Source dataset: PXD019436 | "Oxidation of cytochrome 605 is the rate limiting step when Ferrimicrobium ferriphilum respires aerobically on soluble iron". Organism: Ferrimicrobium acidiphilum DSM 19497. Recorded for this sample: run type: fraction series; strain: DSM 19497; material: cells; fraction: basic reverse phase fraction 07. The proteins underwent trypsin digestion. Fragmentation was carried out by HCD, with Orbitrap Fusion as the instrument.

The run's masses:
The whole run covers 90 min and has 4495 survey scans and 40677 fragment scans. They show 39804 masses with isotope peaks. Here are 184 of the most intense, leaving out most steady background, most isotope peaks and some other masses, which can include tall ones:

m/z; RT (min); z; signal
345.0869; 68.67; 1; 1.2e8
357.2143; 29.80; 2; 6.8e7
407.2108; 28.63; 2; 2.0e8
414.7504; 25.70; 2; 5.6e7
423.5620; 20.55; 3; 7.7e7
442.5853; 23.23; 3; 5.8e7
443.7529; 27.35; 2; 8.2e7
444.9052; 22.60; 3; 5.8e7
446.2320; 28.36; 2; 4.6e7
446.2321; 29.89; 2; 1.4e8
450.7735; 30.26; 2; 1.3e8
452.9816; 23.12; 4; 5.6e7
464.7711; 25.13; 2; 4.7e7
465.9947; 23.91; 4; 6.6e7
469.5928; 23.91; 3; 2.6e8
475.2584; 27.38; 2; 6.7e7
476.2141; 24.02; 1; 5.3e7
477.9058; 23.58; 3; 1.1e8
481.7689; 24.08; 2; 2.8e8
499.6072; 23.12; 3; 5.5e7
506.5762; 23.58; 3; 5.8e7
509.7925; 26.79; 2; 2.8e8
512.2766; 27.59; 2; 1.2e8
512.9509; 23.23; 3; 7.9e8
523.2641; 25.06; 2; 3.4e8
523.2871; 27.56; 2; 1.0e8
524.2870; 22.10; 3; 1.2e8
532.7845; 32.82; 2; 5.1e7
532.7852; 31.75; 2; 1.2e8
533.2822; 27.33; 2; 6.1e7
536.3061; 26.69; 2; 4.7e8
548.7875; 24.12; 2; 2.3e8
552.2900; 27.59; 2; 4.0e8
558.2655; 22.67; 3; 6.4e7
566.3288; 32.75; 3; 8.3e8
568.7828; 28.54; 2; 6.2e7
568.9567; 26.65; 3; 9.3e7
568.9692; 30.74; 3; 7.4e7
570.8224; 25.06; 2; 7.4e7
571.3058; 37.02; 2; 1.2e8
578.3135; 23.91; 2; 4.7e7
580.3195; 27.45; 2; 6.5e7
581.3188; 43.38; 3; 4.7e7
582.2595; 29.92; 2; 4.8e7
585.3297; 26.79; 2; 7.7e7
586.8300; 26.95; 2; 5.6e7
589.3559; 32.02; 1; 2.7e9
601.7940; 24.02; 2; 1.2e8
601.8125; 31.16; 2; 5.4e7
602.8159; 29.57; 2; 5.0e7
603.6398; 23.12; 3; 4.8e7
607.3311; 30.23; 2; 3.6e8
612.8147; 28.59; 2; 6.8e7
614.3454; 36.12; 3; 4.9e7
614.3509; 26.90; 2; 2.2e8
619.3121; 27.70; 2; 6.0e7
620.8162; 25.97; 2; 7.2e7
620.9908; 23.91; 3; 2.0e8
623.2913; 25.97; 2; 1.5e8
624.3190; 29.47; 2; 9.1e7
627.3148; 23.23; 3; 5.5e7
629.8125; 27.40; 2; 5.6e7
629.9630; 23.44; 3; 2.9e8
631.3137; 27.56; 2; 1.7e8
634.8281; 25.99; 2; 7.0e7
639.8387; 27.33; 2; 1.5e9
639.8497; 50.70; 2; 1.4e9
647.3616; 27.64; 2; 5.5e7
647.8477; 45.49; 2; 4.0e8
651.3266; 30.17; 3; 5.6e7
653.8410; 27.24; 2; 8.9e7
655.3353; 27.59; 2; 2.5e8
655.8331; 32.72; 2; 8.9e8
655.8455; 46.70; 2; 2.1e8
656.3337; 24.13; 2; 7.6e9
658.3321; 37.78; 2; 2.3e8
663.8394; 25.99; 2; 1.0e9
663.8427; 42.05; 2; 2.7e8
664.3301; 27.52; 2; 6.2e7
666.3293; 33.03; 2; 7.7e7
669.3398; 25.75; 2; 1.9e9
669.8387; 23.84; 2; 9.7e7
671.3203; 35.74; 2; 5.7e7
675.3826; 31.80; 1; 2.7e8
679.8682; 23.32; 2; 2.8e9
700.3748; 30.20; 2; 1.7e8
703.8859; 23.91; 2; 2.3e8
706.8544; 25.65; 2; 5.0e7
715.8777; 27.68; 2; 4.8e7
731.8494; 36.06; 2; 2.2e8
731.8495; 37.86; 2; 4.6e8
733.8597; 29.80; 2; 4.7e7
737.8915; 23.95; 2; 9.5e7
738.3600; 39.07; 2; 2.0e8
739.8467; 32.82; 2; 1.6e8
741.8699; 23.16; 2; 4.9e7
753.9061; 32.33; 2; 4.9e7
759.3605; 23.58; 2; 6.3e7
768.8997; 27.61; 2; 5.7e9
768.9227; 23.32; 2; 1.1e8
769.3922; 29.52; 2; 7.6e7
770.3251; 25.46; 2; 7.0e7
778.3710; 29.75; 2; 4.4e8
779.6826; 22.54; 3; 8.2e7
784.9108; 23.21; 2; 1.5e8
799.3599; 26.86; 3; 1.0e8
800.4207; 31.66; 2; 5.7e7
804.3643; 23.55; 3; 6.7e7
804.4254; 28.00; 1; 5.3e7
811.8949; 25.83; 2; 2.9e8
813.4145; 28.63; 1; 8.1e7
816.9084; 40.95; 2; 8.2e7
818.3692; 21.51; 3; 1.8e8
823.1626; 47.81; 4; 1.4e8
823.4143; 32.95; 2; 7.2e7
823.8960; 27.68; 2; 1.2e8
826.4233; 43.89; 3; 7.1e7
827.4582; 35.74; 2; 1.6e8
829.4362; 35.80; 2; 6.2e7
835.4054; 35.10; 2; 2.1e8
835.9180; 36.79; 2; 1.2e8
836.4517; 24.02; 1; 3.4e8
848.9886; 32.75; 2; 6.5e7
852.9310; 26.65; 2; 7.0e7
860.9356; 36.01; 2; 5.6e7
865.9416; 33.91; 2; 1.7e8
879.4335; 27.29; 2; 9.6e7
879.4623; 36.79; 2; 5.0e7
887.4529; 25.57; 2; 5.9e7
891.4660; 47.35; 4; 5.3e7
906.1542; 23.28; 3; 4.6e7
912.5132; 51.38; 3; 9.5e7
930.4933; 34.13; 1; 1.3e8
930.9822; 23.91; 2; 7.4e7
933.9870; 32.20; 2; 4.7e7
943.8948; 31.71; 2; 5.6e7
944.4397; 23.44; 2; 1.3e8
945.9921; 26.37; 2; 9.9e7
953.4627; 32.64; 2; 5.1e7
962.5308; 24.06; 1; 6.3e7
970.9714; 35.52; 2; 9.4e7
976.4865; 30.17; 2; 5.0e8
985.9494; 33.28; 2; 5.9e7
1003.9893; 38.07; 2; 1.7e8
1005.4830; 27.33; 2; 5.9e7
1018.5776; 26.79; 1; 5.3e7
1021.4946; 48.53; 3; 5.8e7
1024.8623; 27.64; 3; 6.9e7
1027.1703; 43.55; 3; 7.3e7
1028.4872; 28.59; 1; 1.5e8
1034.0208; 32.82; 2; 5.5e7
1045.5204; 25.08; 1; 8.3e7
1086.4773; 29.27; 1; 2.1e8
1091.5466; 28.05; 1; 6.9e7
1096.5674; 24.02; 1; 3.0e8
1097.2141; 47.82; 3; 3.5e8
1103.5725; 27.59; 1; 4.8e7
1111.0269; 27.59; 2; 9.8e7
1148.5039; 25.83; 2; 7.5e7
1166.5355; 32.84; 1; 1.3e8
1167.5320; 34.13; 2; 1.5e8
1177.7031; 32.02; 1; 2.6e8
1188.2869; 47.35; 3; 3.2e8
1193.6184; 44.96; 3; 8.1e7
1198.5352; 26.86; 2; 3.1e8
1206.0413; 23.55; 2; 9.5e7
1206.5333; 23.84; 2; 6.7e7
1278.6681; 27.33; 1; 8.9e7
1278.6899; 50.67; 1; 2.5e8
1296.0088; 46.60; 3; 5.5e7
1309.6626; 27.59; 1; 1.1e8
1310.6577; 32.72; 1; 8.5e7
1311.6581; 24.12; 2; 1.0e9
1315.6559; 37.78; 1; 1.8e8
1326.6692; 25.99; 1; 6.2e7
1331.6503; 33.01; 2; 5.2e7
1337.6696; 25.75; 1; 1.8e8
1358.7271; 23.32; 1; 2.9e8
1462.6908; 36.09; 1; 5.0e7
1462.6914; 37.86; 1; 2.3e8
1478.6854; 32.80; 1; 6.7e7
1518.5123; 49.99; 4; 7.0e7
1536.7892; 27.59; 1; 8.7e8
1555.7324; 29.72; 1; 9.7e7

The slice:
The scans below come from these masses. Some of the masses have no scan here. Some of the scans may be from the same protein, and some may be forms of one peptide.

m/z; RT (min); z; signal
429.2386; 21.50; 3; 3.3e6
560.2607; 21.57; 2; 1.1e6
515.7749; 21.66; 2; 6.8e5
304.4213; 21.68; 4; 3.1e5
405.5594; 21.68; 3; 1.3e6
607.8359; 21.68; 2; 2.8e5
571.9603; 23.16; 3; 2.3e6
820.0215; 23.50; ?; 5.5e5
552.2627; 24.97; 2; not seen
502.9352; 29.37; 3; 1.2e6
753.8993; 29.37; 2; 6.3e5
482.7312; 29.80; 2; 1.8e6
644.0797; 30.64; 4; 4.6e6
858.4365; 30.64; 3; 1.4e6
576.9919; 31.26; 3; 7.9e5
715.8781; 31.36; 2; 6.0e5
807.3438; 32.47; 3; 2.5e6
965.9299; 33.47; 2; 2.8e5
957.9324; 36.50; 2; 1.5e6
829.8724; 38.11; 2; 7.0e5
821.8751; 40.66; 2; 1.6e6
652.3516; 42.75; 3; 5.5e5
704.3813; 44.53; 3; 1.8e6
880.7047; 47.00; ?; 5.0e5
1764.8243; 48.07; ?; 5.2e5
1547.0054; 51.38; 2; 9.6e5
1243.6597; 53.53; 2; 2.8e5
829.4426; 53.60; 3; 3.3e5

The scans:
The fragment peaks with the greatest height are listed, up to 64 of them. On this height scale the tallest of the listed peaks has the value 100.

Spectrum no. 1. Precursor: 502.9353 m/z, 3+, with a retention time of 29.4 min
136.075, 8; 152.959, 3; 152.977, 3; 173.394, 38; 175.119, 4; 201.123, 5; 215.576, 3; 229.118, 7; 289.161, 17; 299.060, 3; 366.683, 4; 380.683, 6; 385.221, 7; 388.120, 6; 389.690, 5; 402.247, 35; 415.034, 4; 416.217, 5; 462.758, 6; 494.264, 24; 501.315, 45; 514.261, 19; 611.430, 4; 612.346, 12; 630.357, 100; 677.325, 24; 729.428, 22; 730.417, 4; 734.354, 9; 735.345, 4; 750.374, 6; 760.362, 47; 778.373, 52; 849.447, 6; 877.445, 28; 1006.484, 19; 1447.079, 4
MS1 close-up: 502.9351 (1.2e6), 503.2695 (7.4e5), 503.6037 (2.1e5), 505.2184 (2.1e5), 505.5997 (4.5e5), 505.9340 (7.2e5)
Likeliest peptide: ERLDYTVEVLNR
ID confidence: firm
Protein: Multifunctional 2-oxoglutarate metabolism enzyme (kgd, A0A0D8FS52)
Peak labels:
175.119: y1
289.161: y2
402.247: y3
501.315: y4
630.357: y5
729.428: y6
514.261: b4
677.325: b5
778.373: b6
389.690: b6^2
877.445: b7
1006.484: b8
385.221: y3-NH3
612.346: y5-H2O
760.362: b6-H2O
380.683: b6-H2O^2
750.374: a6
849.447: a7
201.123: internal TV
229.118: internal LD
136.075: imm Y

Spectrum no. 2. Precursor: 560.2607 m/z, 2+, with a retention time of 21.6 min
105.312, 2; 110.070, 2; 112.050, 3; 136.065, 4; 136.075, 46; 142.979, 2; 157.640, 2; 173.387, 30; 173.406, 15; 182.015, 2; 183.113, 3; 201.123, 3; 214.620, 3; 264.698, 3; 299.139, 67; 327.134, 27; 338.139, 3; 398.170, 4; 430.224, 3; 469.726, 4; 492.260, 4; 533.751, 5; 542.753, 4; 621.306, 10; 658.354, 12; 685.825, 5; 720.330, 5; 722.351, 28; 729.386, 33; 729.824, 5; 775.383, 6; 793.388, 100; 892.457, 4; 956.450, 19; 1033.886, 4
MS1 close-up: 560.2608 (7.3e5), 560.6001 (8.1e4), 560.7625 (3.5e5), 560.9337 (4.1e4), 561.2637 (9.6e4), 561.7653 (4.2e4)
Likeliest peptide: YYATEM[+15.9949]AVR
ID confidence: firm
Protein: Acyl-CoA dehydrogenase (mmgC3, A0A0D8FUZ2)
Peak labels:
492.260: y4
621.306: y5
722.351: y6
793.388: y7
956.450: y8
327.134: b2
398.170: b3
658.354: y6-CH4SO
729.386: y7-CH4SO
775.383: y7-H2O
892.457: y8-CH4SO
469.726: y8-H2O^2
299.139: a2
136.075: imm Y

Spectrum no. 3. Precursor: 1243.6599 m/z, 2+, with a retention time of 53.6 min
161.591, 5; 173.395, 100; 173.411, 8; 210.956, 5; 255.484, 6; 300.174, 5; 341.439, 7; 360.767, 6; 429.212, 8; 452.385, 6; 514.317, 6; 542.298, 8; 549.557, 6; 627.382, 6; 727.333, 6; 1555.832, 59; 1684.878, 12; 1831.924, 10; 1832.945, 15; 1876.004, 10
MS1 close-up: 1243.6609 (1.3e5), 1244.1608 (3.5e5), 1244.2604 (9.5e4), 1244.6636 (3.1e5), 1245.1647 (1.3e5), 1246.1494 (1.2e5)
Likeliest peptide: IWELLFEPVNANTLGLMAQ[+0.9840]AVR
ID confidence: speculative
Close rivals: IWELLFEPVN[+0.9840]ANTLGLMAQAVR, speculative; IWELLFEPVNAN[+0.9840]TLGLMAQAVR, speculative
The site of the modification is ambiguous.
Protein: 25-like lysozyme (FEAC_09180, A0A0D8FVT8), if the peptide is right
Peak labels for the first candidate:
1555.832: y15
1684.878: y16
1831.924: y17
300.174: b2
429.212: b3
542.298: b4

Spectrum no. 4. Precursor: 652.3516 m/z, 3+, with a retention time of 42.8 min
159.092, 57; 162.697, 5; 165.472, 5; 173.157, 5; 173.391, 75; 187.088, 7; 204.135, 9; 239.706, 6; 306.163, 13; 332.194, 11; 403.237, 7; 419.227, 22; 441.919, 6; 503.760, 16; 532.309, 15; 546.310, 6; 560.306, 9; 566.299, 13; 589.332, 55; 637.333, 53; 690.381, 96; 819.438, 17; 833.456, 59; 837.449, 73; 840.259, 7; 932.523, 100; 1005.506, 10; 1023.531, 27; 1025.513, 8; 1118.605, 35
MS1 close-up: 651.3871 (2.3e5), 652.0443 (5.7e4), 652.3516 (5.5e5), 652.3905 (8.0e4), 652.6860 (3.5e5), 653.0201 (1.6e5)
Likeliest peptide: SDLLHAPVVWFTGLSGAGK
ID confidence: firm
Protein: Adenylyl-sulfate kinase (cysC, A0A0D8FQN5)
Peak labels:
204.135: y2
332.194: y4
419.227: y5
532.309: y6
589.332: y7
690.381: y8
837.449: y9
1023.531: y10
566.299: b5
637.333: b6
833.456: b8
932.523: b9
1118.605: b10
819.438: y9-H2O
503.760: y10-NH3^2
159.092: imm W

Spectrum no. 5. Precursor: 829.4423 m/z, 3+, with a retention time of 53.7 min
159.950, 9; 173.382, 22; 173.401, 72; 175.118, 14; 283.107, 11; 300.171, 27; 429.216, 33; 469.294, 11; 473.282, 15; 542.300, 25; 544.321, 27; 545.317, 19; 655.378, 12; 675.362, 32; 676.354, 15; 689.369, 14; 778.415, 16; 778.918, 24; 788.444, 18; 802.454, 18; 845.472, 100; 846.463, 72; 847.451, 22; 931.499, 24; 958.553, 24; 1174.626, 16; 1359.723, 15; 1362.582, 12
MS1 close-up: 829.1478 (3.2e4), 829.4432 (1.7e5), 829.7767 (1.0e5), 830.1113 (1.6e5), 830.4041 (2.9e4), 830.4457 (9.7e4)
Likeliest peptide: IWELLFEPVNAN[+0.9840]TLGLMAQAVR
ID confidence: good
Close rivals: IWELLFEPVN[+0.9840]ANTLGLMAQAVR, speculative
The site of the modification is ambiguous.
Protein: 25-like lysozyme (FEAC_09180, A0A0D8FVT8)
Peak labels for the first candidate:
175.118: y1
473.282: y4
544.321: y5
675.362: y6
788.444: y7
845.472: y8
958.553: y9
1174.626: y11
1359.723: y13
778.415: y15^2
300.171: b2
429.216: b3
542.300: b4
655.378: b5
802.454: b6
931.499: b7
778.918: y15^2 M+1

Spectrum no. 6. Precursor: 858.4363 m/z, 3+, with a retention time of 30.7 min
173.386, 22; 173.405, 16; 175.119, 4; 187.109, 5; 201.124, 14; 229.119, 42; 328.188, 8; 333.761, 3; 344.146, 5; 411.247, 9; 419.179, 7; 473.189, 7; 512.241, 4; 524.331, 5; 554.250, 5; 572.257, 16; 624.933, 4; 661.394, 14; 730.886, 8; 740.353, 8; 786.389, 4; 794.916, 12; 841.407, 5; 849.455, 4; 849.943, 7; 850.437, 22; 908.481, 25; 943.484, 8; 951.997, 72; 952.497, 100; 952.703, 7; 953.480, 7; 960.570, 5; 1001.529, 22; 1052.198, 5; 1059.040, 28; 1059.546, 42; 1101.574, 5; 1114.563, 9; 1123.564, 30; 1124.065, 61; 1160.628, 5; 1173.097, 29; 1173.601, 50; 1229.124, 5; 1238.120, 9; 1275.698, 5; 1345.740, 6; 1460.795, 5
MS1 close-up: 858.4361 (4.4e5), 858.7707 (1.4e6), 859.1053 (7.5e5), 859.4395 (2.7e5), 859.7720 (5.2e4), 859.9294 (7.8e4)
Likeliest peptide: VEVEDVSVQQDANEASLVHIHVR
ID confidence: firm
Protein: 25-like lysozyme (FEAC_09180, A0A0D8FVT8)
Peak labels:
175.119: y1
411.247: y3
524.331: y4
661.394: y5
960.570: y8
1345.740: y12
730.886: y13^2
794.916: y14^2
908.481: y16^2
951.997: y17^2
1001.529: y18^2
1059.040: y19^2
1123.564: y20^2
1173.097: y21^2
229.119: b2
328.188: b3
572.257: b5
849.943: y15-H2O^2
850.437: y15-NH3^2
943.484: y17-NH3^2
1114.563: y20-H2O^2
554.250: b5-H2O
740.353: b7-H2O
201.124: a2
187.109: internal VS
344.146: internal VED
473.189: internal EVED
952.497: y17^2 M+1
1059.546: y19^2 M+1
1124.065: y20^2 M+1
1173.601: y21^2 M+1

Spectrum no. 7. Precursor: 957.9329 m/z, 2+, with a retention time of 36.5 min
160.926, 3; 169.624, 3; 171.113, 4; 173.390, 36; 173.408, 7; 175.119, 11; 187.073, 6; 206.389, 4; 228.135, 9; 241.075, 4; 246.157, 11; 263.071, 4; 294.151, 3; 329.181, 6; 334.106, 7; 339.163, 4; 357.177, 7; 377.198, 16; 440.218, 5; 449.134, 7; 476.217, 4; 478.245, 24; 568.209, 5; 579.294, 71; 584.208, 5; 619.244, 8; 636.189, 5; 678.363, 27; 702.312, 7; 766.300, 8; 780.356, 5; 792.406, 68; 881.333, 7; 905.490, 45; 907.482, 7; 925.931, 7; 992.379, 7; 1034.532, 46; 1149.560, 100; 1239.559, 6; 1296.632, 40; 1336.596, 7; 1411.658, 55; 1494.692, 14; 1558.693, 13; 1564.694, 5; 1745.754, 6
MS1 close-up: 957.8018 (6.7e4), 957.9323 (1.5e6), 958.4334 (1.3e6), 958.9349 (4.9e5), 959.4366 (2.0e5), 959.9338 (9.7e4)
Likeliest peptide: GLGEM[+15.9949]DFDELNVTTMAR
ID confidence: firm
Protein: DNA topoisomerase (ATP-hydrolyzing) (gyrBR, A0A0D8FW09)
Peak labels:
175.119: y1
246.157: y2
377.198: y3
478.245: y4
579.294: y5
678.363: y6
792.406: y7
905.490: y8
1034.532: y9
1149.560: y10
1296.632: y11
1411.658: y12
1558.693: y13
171.113: b2
228.135: b3
357.177: b4
619.244: b6
881.333: b8
1494.692: y13-CH4SO
440.218: b5-CH4SO
702.312: b7-CH4SO
329.181: a4
925.931: precursor-CH4SO^2
187.073: internal GE
263.071: internal M[+15.9949]D
334.106: internal GEM[+15.9949]
449.134: internal GEM[+15.9949]D

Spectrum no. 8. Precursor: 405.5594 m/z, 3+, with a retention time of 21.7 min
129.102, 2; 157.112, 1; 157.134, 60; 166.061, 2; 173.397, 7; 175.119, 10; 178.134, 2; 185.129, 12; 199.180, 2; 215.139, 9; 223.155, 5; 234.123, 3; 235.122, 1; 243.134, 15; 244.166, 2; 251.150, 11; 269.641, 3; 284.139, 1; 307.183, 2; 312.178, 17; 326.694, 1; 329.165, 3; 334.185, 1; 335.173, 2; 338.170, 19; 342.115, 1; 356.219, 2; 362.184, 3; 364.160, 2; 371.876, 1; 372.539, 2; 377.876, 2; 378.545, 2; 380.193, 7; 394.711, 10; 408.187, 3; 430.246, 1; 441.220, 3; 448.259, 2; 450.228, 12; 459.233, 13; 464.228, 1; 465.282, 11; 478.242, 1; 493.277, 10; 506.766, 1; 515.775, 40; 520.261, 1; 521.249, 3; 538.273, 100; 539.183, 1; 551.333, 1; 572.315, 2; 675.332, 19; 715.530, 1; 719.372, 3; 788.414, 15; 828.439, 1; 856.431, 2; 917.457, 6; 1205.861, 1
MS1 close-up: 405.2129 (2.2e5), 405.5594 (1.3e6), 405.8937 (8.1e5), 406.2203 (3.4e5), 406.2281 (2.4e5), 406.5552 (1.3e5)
Likeliest peptide: AIIELHPEHR
ID confidence: firm
Protein: Small ribosomal subunit protein uS9 (rpsI, A0A0D8FYR6)
Peak labels:
175.119: y1
312.178: y2
441.220: y3
538.273: y4
269.641: y4^2
675.332: y5
338.170: y5^2
788.414: y6
394.711: y6^2
917.457: y7
459.233: y7^2
515.775: y8^2
572.315: y9^2
185.129: b2
520.261: y4-H2O
521.249: y4-NH3
329.165: y5-H2O^2
450.228: y7-H2O^2
506.766: y8-H2O^2
157.134: a2
215.139: internal IE-CO
223.155: internal LH-CO
243.134: internal IE
251.150: internal LH
356.219: internal IIE
362.184: internal ELH-H2O
364.160: internal HPE
380.193: internal ELH
493.277: internal IELH

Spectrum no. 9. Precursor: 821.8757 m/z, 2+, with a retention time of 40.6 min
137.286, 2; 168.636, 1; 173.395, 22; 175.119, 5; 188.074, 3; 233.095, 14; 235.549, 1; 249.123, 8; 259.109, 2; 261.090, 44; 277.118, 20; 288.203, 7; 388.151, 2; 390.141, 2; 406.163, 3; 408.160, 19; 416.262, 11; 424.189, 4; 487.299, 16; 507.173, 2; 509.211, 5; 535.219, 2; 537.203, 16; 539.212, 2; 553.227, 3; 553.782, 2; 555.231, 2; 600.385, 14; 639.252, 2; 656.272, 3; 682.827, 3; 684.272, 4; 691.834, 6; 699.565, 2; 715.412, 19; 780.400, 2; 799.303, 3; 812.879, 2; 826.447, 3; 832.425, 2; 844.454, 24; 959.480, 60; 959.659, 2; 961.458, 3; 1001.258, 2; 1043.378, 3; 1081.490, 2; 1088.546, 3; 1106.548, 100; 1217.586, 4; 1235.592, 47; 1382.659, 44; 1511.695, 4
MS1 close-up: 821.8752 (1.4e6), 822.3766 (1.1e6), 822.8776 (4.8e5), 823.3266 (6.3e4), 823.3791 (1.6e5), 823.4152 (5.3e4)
Likeliest peptide: MEFEFDEDLAQLR
ID confidence: firm
Protein: Acyl-CoA dehydrogenase (mmgC3, A0A0D8FUZ2)
Peak labels:
175.119: y1
288.203: y2
416.262: y3
487.299: y4
600.385: y5
715.412: y6
844.454: y7
959.480: y8
1106.548: y9
553.782: y9^2
1235.592: y10
1382.659: y11
691.834: y11^2
1511.695: y12
261.090: b2
408.160: b3
537.203: b4
684.272: b5
799.303: b6
1043.378: b8
826.447: y7-H2O
1088.546: y9-H2O
1217.586: y10-H2O
682.827: y11-H2O^2
233.095: a2
656.272: a5
812.879: precursor-H2O^2
249.123: internal EF-CO
259.109: internal EF-H2O
277.118: internal EF
388.151: internal EFE-H2O
406.163: internal EFE
424.189: internal FEF
507.173: internal FDED
539.212: internal FEFD
553.227: internal EFEF

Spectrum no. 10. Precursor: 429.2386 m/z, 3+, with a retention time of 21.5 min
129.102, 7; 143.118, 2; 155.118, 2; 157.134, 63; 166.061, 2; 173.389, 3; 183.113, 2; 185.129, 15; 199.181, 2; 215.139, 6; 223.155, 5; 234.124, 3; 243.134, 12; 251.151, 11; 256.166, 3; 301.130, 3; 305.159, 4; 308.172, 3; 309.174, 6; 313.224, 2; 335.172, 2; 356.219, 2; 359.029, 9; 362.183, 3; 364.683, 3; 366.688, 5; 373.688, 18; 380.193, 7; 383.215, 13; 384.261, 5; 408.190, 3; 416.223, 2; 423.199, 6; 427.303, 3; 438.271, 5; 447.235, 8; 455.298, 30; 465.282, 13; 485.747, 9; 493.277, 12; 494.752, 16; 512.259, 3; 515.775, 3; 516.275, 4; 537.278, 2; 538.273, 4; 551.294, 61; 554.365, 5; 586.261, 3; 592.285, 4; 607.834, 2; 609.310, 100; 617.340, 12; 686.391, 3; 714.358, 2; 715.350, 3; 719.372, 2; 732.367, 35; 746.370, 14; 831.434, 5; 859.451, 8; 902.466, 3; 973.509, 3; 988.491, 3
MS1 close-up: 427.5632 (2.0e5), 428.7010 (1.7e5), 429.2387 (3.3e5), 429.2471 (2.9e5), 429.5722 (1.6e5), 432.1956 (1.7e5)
Relative to scan 8, the neutral mass is about 71.04 Da heavier. Shared peaks include scan 8's b2. Moved by the same mass, divided by the ion's charge: scan 8's y2 to 383.215 (y3 here), y3 to 512.259 (y4 here), y4 to 609.310 (y5 here), y4^2 to 305.159 (y5^2 here), y5 to 746.370 (y6 here).
Likeliest peptide: AIIELHPEHRA
ID confidence: firm
Protein: Small ribosomal subunit protein uS9 (rpsI, A0A0D8FYR6)
Peak labels:
383.215: y3
512.259: y4
609.310: y5
305.159: y5^2
746.370: y6
373.688: y6^2
859.451: y7
988.491: y8
494.752: y8^2
551.294: y9^2
607.834: y10^2
185.129: b2
592.285: y5-NH3
364.683: y6-H2O^2
485.747: y8-H2O^2
157.134: a2
215.139: internal IE-CO
223.155: internal LH-CO
243.134: internal IE
251.151: internal LH
356.219: internal IIE
362.183: internal ELH-H2O
380.193: internal ELH
493.277: internal IELH

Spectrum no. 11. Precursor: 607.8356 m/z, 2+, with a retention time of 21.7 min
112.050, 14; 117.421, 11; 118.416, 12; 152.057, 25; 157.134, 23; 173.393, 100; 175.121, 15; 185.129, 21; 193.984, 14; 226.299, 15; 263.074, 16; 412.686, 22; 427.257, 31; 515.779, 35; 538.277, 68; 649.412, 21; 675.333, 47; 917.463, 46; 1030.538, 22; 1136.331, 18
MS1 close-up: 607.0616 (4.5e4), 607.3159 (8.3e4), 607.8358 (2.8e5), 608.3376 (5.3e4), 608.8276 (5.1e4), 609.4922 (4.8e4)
The same neutral mass as scan 8, at another charge and at about the same time. The peaks in common include scan 8's b2, y1, y4, y5, y7 and y8^2.
Likeliest peptide: AIIELHPEHR
ID confidence: firm
Protein: Small ribosomal subunit protein uS9 (rpsI, A0A0D8FYR6)
Peak labels:
175.121: y1
538.277: y4
675.333: y5
917.463: y7
1030.538: y8
515.779: y8^2
185.129: b2
427.257: b4
157.134: a2

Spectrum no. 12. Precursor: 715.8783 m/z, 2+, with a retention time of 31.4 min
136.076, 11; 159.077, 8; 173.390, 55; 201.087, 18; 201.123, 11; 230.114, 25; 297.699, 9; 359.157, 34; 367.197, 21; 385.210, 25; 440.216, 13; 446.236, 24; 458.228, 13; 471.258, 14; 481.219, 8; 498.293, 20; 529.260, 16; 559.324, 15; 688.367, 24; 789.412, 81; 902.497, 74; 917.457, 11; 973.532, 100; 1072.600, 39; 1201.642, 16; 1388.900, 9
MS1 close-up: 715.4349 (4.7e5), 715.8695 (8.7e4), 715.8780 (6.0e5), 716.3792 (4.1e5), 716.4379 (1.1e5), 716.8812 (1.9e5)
Likeliest peptide: SAAEVALTQ[+0.9840]LNAGGK
ID confidence: firm
Protein: DNA topoisomerase (ATP-hydrolyzing) (gyrBR, A0A0D8FW09)
Peak labels:
446.236: y5
559.324: y6
688.367: y7
789.412: y8
902.497: y9
973.532: y10
1072.600: y11
1201.642: y12
159.077: b2
230.114: b3
359.157: b4
458.228: b5
529.260: b6
440.216: b5-H2O
201.087: internal AE

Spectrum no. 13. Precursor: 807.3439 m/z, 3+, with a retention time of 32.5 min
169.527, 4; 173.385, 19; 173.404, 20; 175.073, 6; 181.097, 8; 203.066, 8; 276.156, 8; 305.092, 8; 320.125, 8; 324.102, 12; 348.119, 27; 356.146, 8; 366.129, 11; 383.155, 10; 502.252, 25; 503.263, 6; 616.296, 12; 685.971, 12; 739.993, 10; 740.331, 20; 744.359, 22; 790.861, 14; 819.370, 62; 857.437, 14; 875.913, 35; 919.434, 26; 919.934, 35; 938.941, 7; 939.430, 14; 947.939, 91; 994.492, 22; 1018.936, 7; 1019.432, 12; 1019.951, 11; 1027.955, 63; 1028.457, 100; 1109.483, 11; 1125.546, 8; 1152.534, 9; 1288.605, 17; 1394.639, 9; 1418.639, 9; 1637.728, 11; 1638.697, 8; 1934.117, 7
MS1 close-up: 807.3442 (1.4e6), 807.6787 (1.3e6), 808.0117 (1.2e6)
Likeliest peptide: DSYC[+57.0215]GSLGYEYMHIQNPEEK
ID confidence: firm
Protein: Multifunctional 2-oxoglutarate metabolism enzyme (kgd, A0A0D8FS52)
Peak labels:
276.156: y2
502.252: y4
616.296: y5
744.359: y6
857.437: y7
994.492: y8
1125.546: y9
1288.605: y10
790.861: y12^2
1637.728: y13
819.370: y13^2
875.913: y14^2
919.434: y15^2
947.939: y16^2
1027.955: y17^2
1109.483: y18^2
739.993: y18^3
203.066: b2
366.129: b3
938.941: y16-H2O^2
939.430: y16-NH3^2
1018.936: y17-H2O^2
1019.432: y17-NH3^2
348.119: b3-H2O
175.073: a2
305.092: internal C[+57.0215]GS
324.102: internal YC[+57.0215]
356.146: internal PEE
740.331: y18^3 M+1
919.934: y15^2 M+1
1028.457: y17^2 M+1

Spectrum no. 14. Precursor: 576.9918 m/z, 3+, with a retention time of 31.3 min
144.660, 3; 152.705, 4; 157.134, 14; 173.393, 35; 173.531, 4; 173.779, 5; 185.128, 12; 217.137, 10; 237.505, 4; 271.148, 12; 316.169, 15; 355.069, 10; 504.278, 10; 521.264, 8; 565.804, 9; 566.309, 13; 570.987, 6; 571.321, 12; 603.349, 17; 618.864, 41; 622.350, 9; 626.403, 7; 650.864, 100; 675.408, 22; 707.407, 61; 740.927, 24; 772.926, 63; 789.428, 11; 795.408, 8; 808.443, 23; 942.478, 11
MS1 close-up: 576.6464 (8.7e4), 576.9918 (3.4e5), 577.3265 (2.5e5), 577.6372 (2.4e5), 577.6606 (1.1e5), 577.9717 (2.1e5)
Likeliest peptide: LAMLGLNSM[+15.9949]RPIVAAR
ID confidence: good
Protein: Acyl-CoA dehydrogenase (mmgC3, A0A0D8FUZ2)
Peak labels:
626.403: y6
565.804: y10^2
622.350: y11^2
650.864: y12^2
707.407: y13^2
772.926: y14^2
808.443: y15^2
185.128: b2
316.169: b3
618.864: y12-CH4SO^2
675.408: y13-CH4SO^2
740.927: y14-CH4SO^2
157.134: a2
570.987: precursor-H2O^3
571.321: precursor-NH3^3

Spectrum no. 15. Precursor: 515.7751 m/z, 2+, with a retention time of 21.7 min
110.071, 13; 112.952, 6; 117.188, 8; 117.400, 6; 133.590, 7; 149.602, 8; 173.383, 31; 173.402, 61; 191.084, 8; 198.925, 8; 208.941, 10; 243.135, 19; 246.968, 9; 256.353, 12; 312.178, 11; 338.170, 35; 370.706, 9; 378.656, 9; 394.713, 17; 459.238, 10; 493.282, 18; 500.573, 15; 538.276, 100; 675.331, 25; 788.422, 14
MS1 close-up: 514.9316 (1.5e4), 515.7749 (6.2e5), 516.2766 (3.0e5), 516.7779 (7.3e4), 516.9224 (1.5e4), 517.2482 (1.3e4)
Against scan 8, the neutral mass is about 184.12 Da lighter. The two peak together, so the shorter may have broken off the longer in the ion source. Recurring here: scan 8's y2, y4, y5, y5^2, y6, y6^2 and y7^2.
Likeliest peptide: IELHPEHR
ID confidence: firm
Protein: Small ribosomal subunit protein uS9 (rpsI, A0A0D8FYR6)
Peak labels:
312.178: y2
538.276: y4
675.331: y5
338.170: y5^2
788.422: y6
394.713: y6^2
459.238: y7^2
243.135: b2
493.282: b4
110.071: imm H

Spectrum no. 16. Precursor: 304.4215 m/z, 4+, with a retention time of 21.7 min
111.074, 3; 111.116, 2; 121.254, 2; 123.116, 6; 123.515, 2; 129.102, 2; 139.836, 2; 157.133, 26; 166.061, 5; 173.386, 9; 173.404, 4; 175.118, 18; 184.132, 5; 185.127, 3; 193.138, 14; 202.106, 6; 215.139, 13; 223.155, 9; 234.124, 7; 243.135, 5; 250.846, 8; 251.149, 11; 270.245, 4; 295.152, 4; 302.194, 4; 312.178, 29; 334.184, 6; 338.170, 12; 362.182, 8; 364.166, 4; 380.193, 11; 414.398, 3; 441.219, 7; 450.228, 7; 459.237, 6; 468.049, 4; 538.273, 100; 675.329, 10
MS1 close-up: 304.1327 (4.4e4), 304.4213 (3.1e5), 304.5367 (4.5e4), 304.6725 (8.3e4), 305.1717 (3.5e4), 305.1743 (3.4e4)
Same neutral mass as scan 11, in a different charge state and at about the same time. Shared peaks include that scan's b2, y1, y4 and y5.
Likeliest peptide: AIIELHPEHR
ID confidence: firm
Protein: Small ribosomal subunit protein uS9 (rpsI, A0A0D8FYR6)
Peak labels:
175.118: y1
312.178: y2
441.219: y3
538.273: y4
675.329: y5
338.170: y5^2
459.237: y7^2
185.127: b2
295.152: y2-NH3
450.228: y7-H2O^2
157.133: a2
215.139: internal IE-CO
223.155: internal LH-CO
243.135: internal IE
251.149: internal LH
362.182: internal ELH-H2O
380.193: internal ELH

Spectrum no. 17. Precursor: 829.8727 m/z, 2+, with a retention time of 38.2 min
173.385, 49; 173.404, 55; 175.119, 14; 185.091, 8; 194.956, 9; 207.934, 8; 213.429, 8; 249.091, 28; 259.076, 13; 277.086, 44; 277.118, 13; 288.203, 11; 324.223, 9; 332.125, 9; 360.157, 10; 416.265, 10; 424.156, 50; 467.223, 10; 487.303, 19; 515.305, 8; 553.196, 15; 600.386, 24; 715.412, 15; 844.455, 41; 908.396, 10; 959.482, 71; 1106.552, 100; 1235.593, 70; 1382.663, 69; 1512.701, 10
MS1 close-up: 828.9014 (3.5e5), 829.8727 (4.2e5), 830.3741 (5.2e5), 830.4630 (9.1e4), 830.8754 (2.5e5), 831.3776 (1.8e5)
Relative to scan 9, the neutral mass is about 15.99 Da heavier. Shared peaks include scan 9's y4, y5, y6, y7, y8, y9, y10 and y11. Shifted by that mass: scan 9's b2 to 277.086, b3 to 424.156, b4 to 553.196.
Likeliest peptide: M[+15.9949]EFEFDEDLAQLR
ID confidence: firm
Protein: Acyl-CoA dehydrogenase (mmgC3, A0A0D8FUZ2)
Peak labels:
175.119: y1
288.203: y2
416.265: y3
487.303: y4
600.386: y5
715.412: y6
844.455: y7
959.482: y8
1106.552: y9
1235.593: y10
1382.663: y11
277.086: b2
424.156: b3
553.196: b4
259.076: b2-H2O
360.157: b3-CH4SO
249.091: a2
277.118: internal EF

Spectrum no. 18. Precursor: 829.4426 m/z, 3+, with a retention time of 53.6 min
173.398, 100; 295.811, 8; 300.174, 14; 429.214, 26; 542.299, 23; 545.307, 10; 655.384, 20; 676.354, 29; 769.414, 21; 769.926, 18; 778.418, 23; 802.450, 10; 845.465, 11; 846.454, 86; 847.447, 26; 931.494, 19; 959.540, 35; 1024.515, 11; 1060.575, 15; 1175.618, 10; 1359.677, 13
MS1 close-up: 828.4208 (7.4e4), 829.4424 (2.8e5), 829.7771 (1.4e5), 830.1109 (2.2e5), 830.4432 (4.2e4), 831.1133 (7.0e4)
The same precursor as scan 5 and at about the same time. A modification may sit on another residue here, which would move the fragments between the two sites. Shared peaks include scan 5's b2, b3, b4, b5, b6, b7 and y15^2.
Likeliest peptide: IWELLFEPVNANTLGLMAQ[+0.9840]AVR
ID confidence: good
Protein: 25-like lysozyme (FEAC_09180, A0A0D8FVT8)
Peak labels:
545.307: y5
676.354: y6
846.454: y8
959.540: y9
1060.575: y10
778.418: y15^2
300.174: b2
429.214: b3
542.299: b4
655.384: b5
802.450: b6
931.494: b7
769.414: y15-H2O^2

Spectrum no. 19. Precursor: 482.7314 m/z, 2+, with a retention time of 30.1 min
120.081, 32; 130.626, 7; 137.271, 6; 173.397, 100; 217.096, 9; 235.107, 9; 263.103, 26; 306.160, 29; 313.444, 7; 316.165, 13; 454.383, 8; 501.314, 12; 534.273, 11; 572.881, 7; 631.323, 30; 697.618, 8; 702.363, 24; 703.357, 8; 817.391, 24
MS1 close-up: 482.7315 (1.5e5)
Likeliest peptide: FDAPLDMR
ID confidence: firm
Protein: Ribosomal RNA small subunit methyltransferase H (rsmH, A0A0D8FU39)
Peak labels:
306.160: y2
534.273: y4
631.323: y5
316.165: y5^2
702.363: y6
817.391: y7
263.103: b2
235.107: a2
120.081: imm F

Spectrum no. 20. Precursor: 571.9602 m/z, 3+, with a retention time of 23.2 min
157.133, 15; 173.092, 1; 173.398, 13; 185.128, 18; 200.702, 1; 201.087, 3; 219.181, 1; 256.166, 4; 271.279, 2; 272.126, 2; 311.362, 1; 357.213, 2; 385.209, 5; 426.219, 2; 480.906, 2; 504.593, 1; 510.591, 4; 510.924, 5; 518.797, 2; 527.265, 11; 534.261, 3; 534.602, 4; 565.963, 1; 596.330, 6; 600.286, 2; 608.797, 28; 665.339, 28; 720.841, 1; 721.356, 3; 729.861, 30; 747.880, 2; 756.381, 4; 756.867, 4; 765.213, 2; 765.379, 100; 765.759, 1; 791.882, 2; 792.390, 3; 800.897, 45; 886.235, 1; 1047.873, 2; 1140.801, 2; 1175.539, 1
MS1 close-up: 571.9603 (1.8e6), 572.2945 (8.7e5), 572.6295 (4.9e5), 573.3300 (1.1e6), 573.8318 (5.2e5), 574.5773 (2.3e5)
Likeliest peptide: LAAEIYGREDGLGHGR
ID confidence: firm
Protein: Acetoin:2,6-dichlorophenolindophenol oxidoreductase subunit alpha (acoA1, A0A0D8FWC0)
Peak labels:
426.219: y4
596.330: y6
527.265: y10^2
608.797: y11^2
665.339: y12^2
729.861: y13^2
765.379: y14^2
510.591: y14^3
800.897: y15^2
185.128: b2
256.166: b3
385.209: b4
600.286: y11-NH3^2
756.381: y14-H2O^2
756.867: y14-NH3^2
792.390: y15-NH3^2
157.133: a2
357.213: a4
565.963: precursor-H2O^3
173.092: internal AE-CO
201.087: internal AE
272.126: internal AAE
510.924: y14^3 M+1

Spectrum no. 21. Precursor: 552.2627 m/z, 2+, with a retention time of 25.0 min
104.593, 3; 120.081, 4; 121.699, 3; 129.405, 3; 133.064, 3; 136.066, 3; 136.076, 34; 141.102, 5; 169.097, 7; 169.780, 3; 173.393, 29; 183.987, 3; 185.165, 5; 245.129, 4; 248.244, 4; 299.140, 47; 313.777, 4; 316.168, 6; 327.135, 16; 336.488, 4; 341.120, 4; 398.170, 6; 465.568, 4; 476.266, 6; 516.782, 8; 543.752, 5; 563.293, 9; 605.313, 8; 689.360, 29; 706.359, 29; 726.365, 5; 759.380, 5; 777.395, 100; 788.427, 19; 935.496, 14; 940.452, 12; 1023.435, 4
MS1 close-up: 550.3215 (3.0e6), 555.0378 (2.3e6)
Against scan 2, this peptide measures about 16.00 Da lighter. The peaks in common include scan 2's b2 and b3. Shifted by that mass: scan 2's y4 to 476.266, y5 to 605.313, y6 to 706.359, y7 to 777.395, y8 to 940.452.
Likeliest peptide: YYATEMAVR
ID confidence: firm
Protein: Acyl-CoA dehydrogenase (mmgC3, A0A0D8FUZ2)
Peak labels:
476.266: y4
605.313: y5
706.359: y6
777.395: y7
940.452: y8
327.135: b2
398.170: b3
759.380: y7-H2O
299.140: a2
543.752: precursor-NH3^2
136.076: imm Y

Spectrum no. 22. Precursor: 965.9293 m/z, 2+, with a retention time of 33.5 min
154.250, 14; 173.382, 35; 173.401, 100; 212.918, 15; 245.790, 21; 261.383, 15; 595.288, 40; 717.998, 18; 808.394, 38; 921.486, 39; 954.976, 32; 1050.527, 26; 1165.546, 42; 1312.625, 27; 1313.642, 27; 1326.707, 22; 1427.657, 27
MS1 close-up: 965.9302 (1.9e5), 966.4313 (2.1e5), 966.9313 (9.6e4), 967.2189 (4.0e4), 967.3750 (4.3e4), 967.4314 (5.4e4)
Against scan 7, this peptide measures about 15.99 Da heavier. Shifted by that mass: scan 7's y5 to 595.288, y7 to 808.394, y8 to 921.486, y9 to 1050.527, y10 to 1165.546.
Likeliest peptide: GLGEM[+15.9949]DFDELNVTTM[+15.9949]AR
ID confidence: good
Protein: DNA topoisomerase (ATP-hydrolyzing) (gyrBR, A0A0D8FW09)
Peak labels:
595.288: y5
808.394: y7
921.486: y8
1050.527: y9
1165.546: y10
1312.625: y11
1427.657: y12

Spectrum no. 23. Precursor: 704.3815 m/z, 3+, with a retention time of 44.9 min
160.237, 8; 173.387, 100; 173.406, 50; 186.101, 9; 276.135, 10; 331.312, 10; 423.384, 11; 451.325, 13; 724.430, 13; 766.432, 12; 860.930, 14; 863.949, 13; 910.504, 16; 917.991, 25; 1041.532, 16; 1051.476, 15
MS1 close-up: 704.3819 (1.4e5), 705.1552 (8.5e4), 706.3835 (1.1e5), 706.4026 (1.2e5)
Likeliest peptide: unknown

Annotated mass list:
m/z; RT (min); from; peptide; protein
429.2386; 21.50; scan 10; AIIELHPEHRA; rpsI
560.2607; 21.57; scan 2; YYATEM[+15.9949]AVR; mmgC3
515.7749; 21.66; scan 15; IELHPEHR; rpsI
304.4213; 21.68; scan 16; AIIELHPEHR; rpsI
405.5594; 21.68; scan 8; AIIELHPEHR; rpsI
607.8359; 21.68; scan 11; AIIELHPEHR; rpsI
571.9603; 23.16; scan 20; LAAEIYGREDGLGHGR; acoA1
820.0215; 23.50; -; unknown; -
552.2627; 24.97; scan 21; YYATEMAVR; mmgC3
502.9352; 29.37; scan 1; ERLDYTVEVLNR; kgd
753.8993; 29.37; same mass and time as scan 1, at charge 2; ERLDYTVEVLNR; kgd
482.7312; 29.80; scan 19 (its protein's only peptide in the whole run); FDAPLDMR; rsmH (rests on one peptide)
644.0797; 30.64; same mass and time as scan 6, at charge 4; VEVEDVSVQQDANEASLVHIHVR; 25-like lysozyme (A0A0D8FVT8)
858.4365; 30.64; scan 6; VEVEDVSVQQDANEASLVHIHVR; 25-like lysozyme (A0A0D8FVT8)
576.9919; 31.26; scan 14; LAMLGLNSM[+15.9949]RPIVAAR; mmgC3
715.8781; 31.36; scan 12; SAAEVALTQ[+0.9840]LNAGGK; gyrBR
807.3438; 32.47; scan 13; DSYC[+57.0215]GSLGYEYMHIQNPEEK; kgd
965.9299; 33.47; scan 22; GLGEM[+15.9949]DFDELNVTTM[+15.9949]AR; gyrBR
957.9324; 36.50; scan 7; GLGEM[+15.9949]DFDELNVTTMAR; gyrBR
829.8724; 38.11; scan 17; M[+15.9949]EFEFDEDLAQLR; mmgC3
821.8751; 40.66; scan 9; MEFEFDEDLAQLR; mmgC3
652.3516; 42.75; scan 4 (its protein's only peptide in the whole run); SDLLHAPVVWFTGLSGAGK; cysC (rests on one peptide)
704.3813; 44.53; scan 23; unknown; -
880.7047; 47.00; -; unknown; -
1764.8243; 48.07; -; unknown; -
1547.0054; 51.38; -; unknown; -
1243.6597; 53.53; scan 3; IWELLFEPVNANTLGLMAQ[+0.9840]AVR (only a guess); 25-like lysozyme (A0A0D8FVT8), if the peptide is right
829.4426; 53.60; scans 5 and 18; IWELLFEPVNANTLGLMAQ[+0.9840]AVR; 25-like lysozyme (A0A0D8FVT8)

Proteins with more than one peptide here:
- Scans 1 and 13: 2 peptides of Multifunctional 2-oxoglutarate metabolism enzyme (kgd, A0A0D8FS52). These scans cover residues 504-523 and 895-906 of its 1289 residues.
- Scans 2, 9, 14, 17 and 21: 3 peptides of Acyl-CoA dehydrogenase (mmgC3, A0A0D8FUZ2). These scans cover residues 1-13, 237-252 and 327-335 of its 391 residues.
- Scans 5, 6 and 18: 2 peptides of 25-like lysozyme (FEAC_09180, A0A0D8FVT8). These scans cover residues 84-105 and 115-137 of its 161 residues. Scan 3 may belong here too.
- Scans 7, 12 and 22: 2 peptides of DNA topoisomerase (ATP-hydrolyzing) (gyrBR, A0A0D8FW09). These scans cover residues 93-107 and 579-595 of its 642 residues.
- Scans 8, 10, 11, 15 and 16: 3 peptides of Small ribosomal subunit protein uS9 (rpsI, A0A0D8FYR6). These scans cover residues 86-96 of its 130 residues.